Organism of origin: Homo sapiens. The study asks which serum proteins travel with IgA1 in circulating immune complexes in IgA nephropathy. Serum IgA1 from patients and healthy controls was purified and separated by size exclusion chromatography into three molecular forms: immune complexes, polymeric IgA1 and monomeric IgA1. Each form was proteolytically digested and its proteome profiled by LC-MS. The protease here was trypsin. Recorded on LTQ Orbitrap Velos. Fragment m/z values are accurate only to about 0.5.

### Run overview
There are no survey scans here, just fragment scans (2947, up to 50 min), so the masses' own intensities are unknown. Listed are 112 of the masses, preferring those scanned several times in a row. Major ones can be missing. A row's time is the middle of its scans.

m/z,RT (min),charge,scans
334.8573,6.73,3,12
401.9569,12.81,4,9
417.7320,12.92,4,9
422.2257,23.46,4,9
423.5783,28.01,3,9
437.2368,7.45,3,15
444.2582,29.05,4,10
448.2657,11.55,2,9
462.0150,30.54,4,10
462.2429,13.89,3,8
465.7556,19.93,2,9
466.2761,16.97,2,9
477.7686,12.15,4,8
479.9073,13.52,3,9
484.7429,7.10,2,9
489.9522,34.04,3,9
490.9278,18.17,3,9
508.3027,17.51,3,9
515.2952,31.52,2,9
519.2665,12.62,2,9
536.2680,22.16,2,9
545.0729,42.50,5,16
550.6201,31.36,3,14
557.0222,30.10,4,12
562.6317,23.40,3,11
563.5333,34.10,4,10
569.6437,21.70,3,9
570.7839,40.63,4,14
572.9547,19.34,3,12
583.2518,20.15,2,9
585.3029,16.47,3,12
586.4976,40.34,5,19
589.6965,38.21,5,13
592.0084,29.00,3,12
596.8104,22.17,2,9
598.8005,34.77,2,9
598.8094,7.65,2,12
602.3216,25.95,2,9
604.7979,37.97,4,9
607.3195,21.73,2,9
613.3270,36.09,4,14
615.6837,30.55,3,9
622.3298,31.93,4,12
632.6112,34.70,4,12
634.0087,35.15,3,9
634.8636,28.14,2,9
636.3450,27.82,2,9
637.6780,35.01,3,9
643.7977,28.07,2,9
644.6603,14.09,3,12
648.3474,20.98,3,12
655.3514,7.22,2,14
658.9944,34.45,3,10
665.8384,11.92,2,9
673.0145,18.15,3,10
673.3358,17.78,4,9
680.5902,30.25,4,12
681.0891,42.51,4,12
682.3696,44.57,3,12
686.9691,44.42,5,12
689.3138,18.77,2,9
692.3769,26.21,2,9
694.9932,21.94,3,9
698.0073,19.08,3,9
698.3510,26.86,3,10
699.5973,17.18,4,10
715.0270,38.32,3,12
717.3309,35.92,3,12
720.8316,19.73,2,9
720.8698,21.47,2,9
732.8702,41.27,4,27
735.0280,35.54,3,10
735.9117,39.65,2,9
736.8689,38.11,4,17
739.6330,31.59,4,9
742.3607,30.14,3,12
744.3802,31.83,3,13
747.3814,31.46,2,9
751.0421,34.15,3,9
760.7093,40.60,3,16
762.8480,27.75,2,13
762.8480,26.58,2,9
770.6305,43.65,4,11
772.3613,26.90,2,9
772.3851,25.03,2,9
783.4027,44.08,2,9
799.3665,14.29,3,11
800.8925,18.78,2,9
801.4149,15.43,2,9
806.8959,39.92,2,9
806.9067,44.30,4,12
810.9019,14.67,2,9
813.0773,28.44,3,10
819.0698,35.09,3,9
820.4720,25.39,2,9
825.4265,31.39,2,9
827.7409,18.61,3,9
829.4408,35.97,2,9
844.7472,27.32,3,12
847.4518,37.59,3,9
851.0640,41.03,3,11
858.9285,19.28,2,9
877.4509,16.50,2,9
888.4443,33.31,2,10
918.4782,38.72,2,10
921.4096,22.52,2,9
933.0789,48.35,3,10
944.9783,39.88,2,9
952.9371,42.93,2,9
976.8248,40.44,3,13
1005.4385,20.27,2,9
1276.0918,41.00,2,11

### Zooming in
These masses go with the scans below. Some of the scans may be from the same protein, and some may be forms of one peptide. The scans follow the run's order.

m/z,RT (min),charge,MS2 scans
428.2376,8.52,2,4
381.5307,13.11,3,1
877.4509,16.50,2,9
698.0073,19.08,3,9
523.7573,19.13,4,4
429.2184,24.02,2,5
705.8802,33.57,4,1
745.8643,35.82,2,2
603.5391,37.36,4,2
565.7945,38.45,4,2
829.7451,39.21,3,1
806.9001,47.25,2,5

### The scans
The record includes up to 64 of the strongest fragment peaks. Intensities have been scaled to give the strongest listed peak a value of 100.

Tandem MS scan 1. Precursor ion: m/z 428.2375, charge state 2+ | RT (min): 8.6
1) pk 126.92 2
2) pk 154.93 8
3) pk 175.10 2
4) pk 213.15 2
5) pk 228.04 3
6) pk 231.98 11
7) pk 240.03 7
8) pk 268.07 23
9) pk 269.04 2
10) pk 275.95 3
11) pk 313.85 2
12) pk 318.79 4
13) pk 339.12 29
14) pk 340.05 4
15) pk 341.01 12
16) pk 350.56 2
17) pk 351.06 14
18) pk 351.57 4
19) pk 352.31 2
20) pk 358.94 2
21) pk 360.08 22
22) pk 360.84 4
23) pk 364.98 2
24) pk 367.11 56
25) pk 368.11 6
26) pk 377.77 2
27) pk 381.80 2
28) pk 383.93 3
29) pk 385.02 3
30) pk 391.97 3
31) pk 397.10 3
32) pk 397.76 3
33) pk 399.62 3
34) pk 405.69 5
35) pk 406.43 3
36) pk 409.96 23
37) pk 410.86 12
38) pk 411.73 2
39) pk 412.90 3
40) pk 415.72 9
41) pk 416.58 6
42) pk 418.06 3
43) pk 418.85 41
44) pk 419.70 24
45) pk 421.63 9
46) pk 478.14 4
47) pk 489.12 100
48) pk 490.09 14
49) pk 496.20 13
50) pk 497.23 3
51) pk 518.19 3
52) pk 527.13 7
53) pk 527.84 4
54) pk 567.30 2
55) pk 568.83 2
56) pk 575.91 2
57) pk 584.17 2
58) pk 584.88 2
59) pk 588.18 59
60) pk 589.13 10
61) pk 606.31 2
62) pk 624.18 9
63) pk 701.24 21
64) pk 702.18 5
Putative peptide: [-17.0265]-QVGVSLNR (prob. 0.80)
Fragment ions:
a3 240.03
b3 268.07
a4 339.12
b4 367.11
b4 13C 368.11
precursor-H2O++ 418.85
y4 489.12
y4 13C 490.09
y5 588.18
y5 13C 589.13

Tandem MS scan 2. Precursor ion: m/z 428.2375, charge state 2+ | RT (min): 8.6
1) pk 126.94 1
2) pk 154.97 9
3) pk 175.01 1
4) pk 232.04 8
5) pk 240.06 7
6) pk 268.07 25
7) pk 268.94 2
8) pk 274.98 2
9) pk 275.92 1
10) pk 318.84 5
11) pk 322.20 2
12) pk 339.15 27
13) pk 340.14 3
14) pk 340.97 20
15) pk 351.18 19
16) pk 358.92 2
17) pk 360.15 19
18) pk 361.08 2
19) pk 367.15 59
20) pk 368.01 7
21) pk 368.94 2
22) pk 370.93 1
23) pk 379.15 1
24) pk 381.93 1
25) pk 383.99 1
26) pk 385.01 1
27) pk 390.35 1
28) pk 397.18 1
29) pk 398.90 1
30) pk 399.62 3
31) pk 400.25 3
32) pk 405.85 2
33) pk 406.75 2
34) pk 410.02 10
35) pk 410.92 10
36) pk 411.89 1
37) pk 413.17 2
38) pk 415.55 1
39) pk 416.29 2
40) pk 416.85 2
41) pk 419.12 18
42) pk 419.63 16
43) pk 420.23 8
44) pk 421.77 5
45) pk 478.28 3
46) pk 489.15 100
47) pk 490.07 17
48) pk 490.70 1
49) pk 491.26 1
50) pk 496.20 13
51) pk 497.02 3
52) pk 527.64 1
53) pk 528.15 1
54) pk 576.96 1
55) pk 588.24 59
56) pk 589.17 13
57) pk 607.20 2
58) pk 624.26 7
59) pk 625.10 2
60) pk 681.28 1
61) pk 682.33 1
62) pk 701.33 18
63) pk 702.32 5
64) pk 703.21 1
Putative peptide: [-17.0265]-QVGVSLNR (prob. 0.30) / QPLPTSGR (prob. 0.05)
More than one sequence is compatible with the scan.
Fragment ions for the first candidate:
a3 240.06
b3 268.07
a4 339.15
b4 367.15
b4 13C 368.01
precursor-H2O++ 419.12
y4 489.15
y4 13C 490.07
y5 588.24
y5 13C 589.17

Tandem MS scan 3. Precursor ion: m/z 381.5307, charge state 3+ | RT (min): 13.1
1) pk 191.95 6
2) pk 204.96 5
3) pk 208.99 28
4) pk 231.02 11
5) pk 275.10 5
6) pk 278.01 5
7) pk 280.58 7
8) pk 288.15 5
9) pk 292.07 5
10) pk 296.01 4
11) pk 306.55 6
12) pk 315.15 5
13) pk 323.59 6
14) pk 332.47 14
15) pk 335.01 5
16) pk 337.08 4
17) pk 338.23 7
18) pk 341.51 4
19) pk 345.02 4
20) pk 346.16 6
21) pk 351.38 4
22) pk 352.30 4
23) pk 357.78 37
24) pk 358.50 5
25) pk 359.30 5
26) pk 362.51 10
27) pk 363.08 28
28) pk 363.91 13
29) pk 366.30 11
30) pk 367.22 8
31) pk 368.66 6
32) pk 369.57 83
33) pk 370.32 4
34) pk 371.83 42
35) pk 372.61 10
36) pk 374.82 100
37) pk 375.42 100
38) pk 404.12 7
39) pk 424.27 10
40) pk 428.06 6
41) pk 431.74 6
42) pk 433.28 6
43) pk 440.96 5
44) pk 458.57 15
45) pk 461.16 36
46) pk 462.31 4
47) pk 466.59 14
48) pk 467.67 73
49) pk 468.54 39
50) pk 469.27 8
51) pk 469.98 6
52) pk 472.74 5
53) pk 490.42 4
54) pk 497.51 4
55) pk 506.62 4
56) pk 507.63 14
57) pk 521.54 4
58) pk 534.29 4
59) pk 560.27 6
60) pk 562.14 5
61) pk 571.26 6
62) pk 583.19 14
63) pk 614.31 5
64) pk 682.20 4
Putative peptide: AHSCPSVWKK (prob. 0.98)
Fragment ions:
b2 208.99
y3++ 231.02
y2 275.10
b3 296.01
y9+++ 357.78
precursor-H2O+++ 375.42
y7++ 424.27
y3 461.16
y3 13C 462.31
y8++ 467.67
y4 560.27
b6 583.19
b7 682.20

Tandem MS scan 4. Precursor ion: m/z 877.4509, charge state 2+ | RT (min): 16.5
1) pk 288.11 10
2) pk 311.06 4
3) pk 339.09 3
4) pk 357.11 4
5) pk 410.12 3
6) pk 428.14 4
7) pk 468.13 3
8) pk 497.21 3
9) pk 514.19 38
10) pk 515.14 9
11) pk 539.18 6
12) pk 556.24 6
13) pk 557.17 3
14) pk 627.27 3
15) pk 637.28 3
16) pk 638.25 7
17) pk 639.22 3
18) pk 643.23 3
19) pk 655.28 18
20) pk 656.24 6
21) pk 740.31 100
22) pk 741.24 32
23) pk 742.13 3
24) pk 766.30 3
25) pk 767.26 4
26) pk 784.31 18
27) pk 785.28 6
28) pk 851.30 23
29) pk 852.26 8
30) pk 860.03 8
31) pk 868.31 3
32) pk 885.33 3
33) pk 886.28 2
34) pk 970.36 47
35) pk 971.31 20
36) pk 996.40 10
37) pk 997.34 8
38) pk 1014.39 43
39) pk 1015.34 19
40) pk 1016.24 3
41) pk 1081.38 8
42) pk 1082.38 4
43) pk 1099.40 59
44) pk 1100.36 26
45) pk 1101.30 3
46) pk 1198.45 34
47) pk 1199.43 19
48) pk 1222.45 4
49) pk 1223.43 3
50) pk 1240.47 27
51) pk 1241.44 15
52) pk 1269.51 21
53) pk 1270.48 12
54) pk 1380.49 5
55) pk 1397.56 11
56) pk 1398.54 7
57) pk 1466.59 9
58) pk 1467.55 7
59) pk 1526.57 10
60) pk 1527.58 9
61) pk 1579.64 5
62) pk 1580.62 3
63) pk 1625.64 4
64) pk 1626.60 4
Putative peptide: no reliable match

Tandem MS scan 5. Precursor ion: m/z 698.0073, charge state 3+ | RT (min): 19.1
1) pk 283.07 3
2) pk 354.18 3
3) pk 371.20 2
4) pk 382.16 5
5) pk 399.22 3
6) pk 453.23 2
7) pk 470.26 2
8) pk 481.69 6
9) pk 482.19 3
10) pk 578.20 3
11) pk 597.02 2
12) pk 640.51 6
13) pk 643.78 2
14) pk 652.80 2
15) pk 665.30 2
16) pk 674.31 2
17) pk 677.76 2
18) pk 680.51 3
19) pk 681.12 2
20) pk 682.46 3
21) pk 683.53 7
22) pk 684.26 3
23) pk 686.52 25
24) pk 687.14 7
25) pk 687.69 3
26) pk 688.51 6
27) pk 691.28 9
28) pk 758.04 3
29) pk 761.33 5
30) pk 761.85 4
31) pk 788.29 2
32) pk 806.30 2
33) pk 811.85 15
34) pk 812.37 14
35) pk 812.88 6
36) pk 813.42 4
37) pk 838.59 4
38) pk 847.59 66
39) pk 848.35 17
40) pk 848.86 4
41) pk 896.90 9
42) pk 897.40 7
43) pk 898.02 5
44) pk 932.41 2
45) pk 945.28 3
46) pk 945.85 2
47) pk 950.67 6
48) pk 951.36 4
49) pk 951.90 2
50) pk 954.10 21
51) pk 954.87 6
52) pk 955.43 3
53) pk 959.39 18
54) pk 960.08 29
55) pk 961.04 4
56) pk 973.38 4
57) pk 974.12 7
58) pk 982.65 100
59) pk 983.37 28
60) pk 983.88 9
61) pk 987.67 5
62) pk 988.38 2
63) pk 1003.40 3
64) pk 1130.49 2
Putative peptide: KGNVATEISTERDLGQCDR (prob. 0.99)
Fragment ions:
b4 399.22
b5-NH3 453.23
b5 470.26
y5 578.20
y10++ 597.02
y6-NH3 674.31
y6 691.28
b14++ 758.04
y13++ 761.33
y7-H2O 788.29
y7 806.30
y14++ 811.85
y15++ 847.59
y16++ 896.90
y17++ 954.10
b18++ 959.39
y18++ 982.65
b11 1130.49

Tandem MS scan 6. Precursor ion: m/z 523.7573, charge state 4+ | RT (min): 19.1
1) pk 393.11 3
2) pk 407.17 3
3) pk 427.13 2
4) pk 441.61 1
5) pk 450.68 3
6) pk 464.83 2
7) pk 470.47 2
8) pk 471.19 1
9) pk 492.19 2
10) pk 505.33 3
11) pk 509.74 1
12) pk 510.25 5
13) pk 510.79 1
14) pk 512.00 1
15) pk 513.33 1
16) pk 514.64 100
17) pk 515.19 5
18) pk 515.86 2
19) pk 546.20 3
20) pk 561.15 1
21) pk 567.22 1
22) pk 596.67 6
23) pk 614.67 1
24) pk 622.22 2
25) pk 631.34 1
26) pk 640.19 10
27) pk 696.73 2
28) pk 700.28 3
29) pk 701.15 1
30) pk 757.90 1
Putative peptide: KGNVATEISTERDLGQCDR (prob. 0.90)
Fragment ions:
y3 393.11
b8++ 407.17
b9++ 450.68
y9++ 546.20
y10++ 596.67
y11++ or b18+++ 640.19
b7 700.28
b7 13C 701.15

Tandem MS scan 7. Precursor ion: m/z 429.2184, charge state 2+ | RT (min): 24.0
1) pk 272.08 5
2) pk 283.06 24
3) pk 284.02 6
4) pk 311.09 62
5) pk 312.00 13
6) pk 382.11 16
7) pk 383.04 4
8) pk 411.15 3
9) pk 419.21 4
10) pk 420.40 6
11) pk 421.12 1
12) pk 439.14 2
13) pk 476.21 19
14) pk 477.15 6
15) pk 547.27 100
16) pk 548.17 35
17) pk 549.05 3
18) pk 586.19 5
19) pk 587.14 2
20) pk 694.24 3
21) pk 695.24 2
Putative peptide: YFAGFPR (prob. 0.99)
Fragment ions:
y2 272.08
a2 283.06
b2 311.09
b3 382.11
b3 13C 383.04
a4 411.15
y3 419.21
precursor-H2O++ 420.40
b4-H2O 421.12
b4 439.14
y4 476.21
y4 13C 477.15
y5 547.27
y5 13C 548.17
b5 586.19
b5 13C 587.14
y6 694.24

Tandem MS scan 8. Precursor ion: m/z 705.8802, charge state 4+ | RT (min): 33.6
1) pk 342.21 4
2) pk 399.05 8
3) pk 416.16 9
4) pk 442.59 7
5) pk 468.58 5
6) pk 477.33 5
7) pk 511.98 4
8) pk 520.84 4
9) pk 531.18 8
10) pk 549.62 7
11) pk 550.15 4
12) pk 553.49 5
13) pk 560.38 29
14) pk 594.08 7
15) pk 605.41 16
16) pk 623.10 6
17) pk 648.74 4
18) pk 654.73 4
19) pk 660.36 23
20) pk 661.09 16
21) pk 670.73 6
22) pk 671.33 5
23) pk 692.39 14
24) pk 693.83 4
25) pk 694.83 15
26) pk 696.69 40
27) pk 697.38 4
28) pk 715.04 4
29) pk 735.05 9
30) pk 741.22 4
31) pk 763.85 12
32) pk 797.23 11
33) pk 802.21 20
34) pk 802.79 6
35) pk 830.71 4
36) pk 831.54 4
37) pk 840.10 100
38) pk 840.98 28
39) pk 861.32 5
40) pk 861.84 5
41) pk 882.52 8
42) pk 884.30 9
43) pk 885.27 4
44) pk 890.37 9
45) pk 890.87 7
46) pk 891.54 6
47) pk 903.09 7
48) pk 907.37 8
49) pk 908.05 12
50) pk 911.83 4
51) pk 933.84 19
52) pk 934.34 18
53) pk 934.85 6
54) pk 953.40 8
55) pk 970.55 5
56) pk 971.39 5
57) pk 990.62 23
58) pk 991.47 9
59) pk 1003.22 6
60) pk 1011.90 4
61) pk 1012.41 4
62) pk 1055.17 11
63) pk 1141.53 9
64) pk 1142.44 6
Putative peptide: DFIEKYQGSQRSPPFSLATALPVLR (prob. 0.45)
Fragment ions:
a5 605.41
b17+++ 661.09
y14++ 735.05
b7-NH3 907.37
b16++ 934.34

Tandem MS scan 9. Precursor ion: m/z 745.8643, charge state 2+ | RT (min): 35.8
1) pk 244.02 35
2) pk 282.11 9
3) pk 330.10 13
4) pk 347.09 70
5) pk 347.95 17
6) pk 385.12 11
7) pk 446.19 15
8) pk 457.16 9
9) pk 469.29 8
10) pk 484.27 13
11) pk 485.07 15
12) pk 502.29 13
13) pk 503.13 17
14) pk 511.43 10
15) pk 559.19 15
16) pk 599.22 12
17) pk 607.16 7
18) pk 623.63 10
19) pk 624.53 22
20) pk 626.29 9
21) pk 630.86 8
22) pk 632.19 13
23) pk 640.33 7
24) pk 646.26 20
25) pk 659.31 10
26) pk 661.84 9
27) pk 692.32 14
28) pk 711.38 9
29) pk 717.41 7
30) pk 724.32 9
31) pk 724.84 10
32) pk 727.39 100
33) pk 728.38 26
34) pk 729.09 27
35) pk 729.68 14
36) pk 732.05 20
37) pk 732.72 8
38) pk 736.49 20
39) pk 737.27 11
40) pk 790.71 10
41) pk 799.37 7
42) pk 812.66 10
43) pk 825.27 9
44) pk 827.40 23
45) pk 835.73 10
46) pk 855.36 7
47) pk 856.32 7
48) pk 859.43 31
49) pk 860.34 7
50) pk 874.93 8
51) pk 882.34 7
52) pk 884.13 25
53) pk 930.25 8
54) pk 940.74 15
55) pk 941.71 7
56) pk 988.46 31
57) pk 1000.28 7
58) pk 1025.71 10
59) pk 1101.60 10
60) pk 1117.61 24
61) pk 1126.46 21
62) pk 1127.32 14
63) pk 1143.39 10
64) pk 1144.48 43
Putative peptide: LEM[+15.9949]IAMENPADLK (prob. 0.75) / LEMIAM[+15.9949]ENPADLK (prob. 0.15)
Too few site-determining ions to place the modification firmly.
Fragment ions for the first candidate:
y4 446.19
b4-H2O 485.07
b4 503.13
y6-NH3 640.33
y9 988.46
y10 1101.60

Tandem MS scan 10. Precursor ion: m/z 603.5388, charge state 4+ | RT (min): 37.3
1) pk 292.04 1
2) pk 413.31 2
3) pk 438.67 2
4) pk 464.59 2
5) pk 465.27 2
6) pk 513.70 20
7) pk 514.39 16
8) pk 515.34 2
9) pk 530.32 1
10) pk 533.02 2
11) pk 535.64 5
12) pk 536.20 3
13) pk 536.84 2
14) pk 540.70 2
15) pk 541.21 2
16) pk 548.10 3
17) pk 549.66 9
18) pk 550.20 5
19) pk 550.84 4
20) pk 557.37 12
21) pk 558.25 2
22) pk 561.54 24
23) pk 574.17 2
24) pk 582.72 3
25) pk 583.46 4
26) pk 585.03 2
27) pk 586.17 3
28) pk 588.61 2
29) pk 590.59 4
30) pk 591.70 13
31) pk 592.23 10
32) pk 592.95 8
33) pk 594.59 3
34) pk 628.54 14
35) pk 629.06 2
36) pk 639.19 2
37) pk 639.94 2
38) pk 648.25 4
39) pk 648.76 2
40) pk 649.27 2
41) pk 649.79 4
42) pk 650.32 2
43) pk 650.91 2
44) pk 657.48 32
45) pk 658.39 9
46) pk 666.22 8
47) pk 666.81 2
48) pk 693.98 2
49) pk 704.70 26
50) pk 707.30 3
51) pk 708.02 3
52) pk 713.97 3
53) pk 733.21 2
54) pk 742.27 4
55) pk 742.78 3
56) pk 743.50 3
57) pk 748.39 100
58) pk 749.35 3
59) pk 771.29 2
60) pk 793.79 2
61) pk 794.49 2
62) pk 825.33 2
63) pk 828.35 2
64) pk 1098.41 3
Putative peptide: YQKEEFCGLLSSPTGPLSSCHK (prob. 0.99)
Fragment ions:
y10++ 513.70
b9++ 549.66
y11++ 557.37
y5 561.54
y12-H2O++ 591.70
b11++ 649.79
y13++ 657.48
y14++ 713.97
b9 1098.41

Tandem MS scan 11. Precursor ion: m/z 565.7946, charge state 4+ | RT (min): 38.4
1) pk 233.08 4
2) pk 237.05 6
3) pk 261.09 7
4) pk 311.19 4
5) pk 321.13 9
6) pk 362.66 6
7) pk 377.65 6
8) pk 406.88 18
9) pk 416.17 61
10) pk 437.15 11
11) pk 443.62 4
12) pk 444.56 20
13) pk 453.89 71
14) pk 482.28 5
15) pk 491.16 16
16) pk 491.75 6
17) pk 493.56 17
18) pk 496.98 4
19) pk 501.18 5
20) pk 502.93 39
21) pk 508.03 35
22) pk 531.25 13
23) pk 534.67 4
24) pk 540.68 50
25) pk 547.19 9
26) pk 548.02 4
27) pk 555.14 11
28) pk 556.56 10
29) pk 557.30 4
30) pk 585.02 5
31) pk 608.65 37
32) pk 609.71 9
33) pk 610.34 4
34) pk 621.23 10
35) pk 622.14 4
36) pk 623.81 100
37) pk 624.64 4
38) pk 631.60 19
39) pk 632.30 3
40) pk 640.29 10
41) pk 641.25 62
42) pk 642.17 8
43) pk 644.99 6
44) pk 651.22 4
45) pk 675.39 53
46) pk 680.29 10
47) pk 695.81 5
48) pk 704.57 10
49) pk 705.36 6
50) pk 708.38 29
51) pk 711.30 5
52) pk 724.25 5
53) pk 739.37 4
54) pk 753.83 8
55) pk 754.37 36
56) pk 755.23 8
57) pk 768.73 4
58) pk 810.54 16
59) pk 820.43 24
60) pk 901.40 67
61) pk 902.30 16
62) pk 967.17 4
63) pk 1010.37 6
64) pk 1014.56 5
Putative peptide: HVAEAICKEQHLFLPFSYK (prob. 0.99)
Fragment ions:
b2 237.05
b6++ 311.19
y5++ 321.13
b7++ 362.66
y6++ 377.65
b11+++ 416.17
b4 437.15
b12+++ 453.89
b9++ 491.16
b13+++ 502.93
y8++ or b5 508.03
b14+++ 540.68
y13+++ or b10-NH3++ 547.19
b10++ 555.14
y15+++ 608.65
b6 621.23
b6 13C 622.14
b11++ 623.81
y10++ 640.29
y5 641.25
y5 13C 642.17
y17+++ 675.39
b12++ 680.29
y11-H2O++ 695.81
y18+++ 708.38
b7 724.25
b13++ 753.83
y6 754.37
y6 13C 755.23
b14++ 810.54
y13++ 820.43
y7 901.40
y7 13C 902.30
y8 1014.56

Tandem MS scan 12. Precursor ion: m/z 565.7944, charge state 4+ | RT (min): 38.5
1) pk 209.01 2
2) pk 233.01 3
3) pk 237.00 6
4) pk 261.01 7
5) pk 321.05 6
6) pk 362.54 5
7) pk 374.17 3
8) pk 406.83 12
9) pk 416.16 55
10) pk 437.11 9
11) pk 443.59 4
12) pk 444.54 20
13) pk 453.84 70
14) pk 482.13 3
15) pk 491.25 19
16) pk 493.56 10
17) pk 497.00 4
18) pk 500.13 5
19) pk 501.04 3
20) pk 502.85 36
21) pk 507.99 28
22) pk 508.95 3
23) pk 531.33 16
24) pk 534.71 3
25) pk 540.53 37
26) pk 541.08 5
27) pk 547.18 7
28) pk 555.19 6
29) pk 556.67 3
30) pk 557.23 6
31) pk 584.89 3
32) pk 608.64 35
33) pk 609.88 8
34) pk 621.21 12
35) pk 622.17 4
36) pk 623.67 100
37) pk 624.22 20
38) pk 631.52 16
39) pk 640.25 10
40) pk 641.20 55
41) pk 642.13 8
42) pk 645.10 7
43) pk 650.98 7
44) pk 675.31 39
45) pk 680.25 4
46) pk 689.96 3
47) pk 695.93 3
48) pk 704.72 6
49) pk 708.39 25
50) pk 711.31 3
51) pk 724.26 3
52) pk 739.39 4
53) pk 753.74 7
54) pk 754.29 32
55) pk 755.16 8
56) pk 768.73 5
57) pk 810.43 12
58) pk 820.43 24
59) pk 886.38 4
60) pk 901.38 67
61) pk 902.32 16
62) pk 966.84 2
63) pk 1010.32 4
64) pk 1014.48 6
The same precursor as scan 11 and at about the same time. Recurring here: that scan's y6, y7, y8, y10++, y13++, y15+++, y17+++ and y18+++.
Putative peptide: HVAEAICKEQHLFLPFSYK (prob. 0.99)
Fragment ions:
a2 209.01
b2 237.00
y5++ 321.05
b7++ 362.54
b11+++ 416.16
b4 437.11
b12+++ 453.84
b9++ 491.25
b13+++ 502.85
y8++ or b5 507.99
b14+++ 540.53
b10++ 555.19
y15+++ 608.64
b6 621.21
b6 13C 622.17
b11++ 623.67
y10++ 640.25
y5 641.20
y5 13C 642.13
y17+++ 675.31
b12++ 680.25
y11++ 704.72
y18+++ 708.39
b7 724.26
b13++ 753.74
y6 754.29
y6 13C 755.16
y12++ 768.73
b14++ 810.43
y13++ 820.43
y7 901.38
y7 13C 902.32
y8 1014.48

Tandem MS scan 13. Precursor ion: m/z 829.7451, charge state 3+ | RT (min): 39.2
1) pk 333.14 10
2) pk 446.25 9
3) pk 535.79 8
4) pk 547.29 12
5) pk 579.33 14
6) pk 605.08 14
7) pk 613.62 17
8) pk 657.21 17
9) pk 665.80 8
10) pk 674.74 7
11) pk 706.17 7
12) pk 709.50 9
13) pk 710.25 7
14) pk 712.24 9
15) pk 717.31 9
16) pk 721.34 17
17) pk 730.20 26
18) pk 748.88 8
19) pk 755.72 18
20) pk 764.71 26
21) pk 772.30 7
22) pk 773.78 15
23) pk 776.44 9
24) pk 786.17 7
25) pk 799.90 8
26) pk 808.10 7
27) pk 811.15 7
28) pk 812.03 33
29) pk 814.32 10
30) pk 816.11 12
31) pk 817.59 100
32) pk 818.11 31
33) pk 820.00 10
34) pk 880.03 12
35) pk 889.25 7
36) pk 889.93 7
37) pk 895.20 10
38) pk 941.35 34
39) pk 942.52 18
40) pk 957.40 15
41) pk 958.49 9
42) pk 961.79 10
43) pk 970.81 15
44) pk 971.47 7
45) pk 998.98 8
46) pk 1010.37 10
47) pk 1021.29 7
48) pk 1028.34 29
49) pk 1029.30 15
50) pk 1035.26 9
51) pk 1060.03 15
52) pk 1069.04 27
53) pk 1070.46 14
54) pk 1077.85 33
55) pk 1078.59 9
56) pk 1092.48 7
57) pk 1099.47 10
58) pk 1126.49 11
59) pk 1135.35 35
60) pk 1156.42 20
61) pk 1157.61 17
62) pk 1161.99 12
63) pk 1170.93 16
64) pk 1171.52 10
Putative peptide: GMTRPLSTLISSSQSCQYTLDAK (prob. 0.99)
Fragment ions:
y3 333.14
y4 446.25
b10++ 535.79
y5 547.29
b11++ 579.33
y12++ 665.80
y13++ 709.50
y6 710.25
b14-H2O++ 721.34
b14++ 730.20
b15++ 773.78
b17++ 889.25
y8 941.35
y8 13C 942.52
b9 957.40
b9 13C 958.49
b18++ 970.81
y9-H2O 1010.37
y9 1028.34
y9 13C 1029.30
b20-H2O++ 1069.04
b10 1070.46
b20++ 1077.85
y20++ 1099.47
b21-H2O++ 1126.49
b21++ 1135.35
y10 1156.42
b22-H2O++ 1161.99
b22++ 1170.93

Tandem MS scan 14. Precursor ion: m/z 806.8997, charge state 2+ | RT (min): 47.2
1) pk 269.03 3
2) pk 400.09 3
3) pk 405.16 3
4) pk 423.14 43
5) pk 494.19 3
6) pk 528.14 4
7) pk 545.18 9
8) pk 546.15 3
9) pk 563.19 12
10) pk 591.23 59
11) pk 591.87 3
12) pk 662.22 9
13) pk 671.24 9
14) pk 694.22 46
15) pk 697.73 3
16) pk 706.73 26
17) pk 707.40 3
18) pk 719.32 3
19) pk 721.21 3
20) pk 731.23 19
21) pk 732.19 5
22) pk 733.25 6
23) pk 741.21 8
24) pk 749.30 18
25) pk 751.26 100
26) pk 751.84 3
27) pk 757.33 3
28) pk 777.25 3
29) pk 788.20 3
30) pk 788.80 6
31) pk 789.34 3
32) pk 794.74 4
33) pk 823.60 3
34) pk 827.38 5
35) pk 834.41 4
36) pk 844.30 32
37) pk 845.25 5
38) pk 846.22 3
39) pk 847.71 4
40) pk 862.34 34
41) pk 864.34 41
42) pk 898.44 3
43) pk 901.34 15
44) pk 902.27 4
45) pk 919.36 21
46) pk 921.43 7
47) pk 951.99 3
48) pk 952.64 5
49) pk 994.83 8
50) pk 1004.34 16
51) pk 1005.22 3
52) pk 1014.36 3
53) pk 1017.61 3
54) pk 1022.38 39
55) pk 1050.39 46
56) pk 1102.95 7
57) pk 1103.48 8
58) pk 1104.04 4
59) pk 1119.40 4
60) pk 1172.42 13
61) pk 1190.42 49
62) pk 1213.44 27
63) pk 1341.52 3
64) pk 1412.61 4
Putative peptide: SIAQYWLGCPAPGHL (prob. 0.99)
Fragment ions:
y2 269.03
b4 400.09
y4-H2O 405.16
y4 423.14
y5 494.19
b5-H2O 545.18
b5 563.19
y6 591.23
y12++ 671.24
y7 694.22
y13++ 706.73
a6 721.21
b6-H2O 731.23
y8-H2O 733.25
b14++ 741.21
b6 749.30
y8 751.26
a7 834.41
b7-H2O 844.30
b7 862.34
y9 864.34
b8-H2O 901.34
b8 919.36
b9-H2O 1004.34
b9-H2O 13C 1005.22
b9 1022.38
y10 1050.39
b10 1119.40
b11-H2O 1172.42
b11 1190.42
y11 1213.44
y12 1341.52
y13 1412.61

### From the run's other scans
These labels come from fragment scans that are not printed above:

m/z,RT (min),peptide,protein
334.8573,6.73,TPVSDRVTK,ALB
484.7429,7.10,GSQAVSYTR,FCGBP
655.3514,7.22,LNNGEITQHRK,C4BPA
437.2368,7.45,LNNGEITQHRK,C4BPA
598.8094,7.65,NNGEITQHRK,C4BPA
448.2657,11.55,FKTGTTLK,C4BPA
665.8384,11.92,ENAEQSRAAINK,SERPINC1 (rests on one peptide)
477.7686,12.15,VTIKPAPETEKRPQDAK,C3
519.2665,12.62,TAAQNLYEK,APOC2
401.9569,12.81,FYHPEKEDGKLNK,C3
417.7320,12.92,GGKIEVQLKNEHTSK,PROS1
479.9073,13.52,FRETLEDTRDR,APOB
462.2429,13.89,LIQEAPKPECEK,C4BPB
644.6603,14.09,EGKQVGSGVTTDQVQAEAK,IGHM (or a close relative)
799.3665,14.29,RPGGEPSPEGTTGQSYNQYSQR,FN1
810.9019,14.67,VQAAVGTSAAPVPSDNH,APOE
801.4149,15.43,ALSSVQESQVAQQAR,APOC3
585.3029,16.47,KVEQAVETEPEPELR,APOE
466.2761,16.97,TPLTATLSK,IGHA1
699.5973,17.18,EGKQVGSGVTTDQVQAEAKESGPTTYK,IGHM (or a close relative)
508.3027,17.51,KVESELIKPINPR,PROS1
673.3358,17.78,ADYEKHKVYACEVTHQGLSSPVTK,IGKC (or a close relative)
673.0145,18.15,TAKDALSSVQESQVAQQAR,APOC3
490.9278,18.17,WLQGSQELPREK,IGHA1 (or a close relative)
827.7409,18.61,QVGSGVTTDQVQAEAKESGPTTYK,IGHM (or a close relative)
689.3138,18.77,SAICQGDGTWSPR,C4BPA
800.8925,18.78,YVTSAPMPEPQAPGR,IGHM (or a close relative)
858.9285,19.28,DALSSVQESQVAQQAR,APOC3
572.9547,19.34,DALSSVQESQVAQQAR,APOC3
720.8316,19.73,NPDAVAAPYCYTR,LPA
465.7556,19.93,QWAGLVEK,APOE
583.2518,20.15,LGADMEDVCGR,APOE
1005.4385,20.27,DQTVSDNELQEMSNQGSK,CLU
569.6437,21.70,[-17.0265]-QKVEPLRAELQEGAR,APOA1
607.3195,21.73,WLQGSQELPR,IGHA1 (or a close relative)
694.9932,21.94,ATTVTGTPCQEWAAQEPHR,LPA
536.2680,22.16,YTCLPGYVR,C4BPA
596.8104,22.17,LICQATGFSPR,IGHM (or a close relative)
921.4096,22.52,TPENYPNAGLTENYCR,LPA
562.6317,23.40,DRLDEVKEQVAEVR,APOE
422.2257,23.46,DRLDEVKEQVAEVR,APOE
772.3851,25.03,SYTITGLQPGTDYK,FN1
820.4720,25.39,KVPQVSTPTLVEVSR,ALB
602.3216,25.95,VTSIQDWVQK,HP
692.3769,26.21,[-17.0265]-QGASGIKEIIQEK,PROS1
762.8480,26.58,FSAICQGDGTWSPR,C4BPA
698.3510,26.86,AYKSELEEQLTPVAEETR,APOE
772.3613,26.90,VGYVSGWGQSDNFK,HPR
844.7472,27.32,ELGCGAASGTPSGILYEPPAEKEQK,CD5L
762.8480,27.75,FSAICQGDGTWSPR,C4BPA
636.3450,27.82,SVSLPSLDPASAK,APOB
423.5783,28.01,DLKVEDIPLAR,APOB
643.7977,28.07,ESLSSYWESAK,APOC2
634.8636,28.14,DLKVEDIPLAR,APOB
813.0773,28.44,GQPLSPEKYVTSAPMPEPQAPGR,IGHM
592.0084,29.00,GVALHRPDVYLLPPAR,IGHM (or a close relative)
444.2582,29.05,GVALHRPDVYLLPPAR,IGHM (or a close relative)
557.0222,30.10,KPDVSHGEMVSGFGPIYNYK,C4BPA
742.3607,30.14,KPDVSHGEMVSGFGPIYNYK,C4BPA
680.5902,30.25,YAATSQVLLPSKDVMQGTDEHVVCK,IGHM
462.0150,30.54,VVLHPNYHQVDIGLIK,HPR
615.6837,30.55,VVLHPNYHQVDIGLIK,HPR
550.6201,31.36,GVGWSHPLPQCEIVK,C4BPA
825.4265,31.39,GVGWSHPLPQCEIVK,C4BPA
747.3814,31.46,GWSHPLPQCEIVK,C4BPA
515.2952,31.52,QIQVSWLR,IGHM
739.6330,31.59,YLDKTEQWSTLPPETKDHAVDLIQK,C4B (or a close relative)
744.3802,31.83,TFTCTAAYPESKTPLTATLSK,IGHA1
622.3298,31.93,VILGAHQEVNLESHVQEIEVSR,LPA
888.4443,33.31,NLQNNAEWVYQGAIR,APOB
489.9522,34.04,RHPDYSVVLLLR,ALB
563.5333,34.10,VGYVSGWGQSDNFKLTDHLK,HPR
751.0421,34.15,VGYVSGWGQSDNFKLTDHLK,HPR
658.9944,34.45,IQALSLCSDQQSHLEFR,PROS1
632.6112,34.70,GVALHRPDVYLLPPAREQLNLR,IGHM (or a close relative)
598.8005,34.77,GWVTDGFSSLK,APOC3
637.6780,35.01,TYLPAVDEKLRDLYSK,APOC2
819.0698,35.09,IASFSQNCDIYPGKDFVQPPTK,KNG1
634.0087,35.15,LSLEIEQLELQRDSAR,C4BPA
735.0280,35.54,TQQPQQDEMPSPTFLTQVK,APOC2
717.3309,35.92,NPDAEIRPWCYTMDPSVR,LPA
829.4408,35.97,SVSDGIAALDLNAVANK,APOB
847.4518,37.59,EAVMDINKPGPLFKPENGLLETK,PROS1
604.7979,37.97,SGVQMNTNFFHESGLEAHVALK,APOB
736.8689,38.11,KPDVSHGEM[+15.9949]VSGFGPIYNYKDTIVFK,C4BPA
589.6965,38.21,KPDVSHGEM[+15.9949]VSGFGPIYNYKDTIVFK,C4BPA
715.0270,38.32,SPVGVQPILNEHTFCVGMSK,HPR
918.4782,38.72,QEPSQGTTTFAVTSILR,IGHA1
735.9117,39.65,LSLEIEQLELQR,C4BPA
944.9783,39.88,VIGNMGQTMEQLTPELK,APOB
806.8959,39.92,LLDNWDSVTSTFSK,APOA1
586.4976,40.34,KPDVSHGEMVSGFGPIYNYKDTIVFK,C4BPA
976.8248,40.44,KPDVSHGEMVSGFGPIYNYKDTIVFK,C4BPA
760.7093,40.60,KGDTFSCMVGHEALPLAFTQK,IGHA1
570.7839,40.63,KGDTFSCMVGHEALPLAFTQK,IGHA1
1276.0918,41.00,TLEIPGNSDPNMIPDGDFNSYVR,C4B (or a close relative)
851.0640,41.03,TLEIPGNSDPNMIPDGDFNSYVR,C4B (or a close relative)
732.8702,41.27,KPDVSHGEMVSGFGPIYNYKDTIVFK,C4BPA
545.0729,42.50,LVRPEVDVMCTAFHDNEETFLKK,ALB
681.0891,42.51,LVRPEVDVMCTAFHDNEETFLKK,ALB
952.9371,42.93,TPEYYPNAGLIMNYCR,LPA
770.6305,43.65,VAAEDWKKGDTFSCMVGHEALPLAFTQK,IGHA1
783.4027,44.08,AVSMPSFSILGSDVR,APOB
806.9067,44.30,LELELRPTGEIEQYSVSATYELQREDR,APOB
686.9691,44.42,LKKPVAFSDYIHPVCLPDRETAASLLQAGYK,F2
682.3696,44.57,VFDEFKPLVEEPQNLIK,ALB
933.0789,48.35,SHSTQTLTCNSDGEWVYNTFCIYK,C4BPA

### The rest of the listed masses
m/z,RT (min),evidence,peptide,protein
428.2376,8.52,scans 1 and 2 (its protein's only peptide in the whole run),[-17.0265]-QVGVSLNR (uncertain),"LPIN1, if the peptide is right (rests on one peptide)"
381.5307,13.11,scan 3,AHSCPSVWKK,PROS1
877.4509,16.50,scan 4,unknown,-
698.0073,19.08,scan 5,KGNVATEISTERDLGQCDR,APOB
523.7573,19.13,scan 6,KGNVATEISTERDLGQCDR,APOB
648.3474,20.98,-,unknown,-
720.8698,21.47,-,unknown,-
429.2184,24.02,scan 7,YFAGFPR,PROS1
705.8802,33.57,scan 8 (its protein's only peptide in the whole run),DFIEKYQGSQRSPPFSLATALPVLR (only a guess),"UBXN2A, if the peptide is right (rests on one peptide)"
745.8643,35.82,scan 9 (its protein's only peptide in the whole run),LEM[+15.9949]IAMENPADLK (site uncertain),UBE3A (rests on one peptide)
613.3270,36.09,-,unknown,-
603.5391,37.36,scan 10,YQKEEFCGLLSSPTGPLSSCHK,FCGBP
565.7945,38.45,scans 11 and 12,HVAEAICKEQHLFLPFSYK,APOB
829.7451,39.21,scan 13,GMTRPLSTLISSSQSCQYTLDAK,APOB
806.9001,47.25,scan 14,SIAQYWLGCPAPGHL,VTN

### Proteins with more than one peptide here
- Scans 3 and 7: 2 peptides of Vitamin K-dependent protein S (PROS1, P07225). These scans cover residues 426-432 and 663-672 of its 676 residues.
- Scans 5, 6, 11, 12 and 13: 3 peptides of Apolipoprotein B-100 (APOB, P04114). These scans cover residues 196-214, 230-252 and 255-273 of its 4563 residues.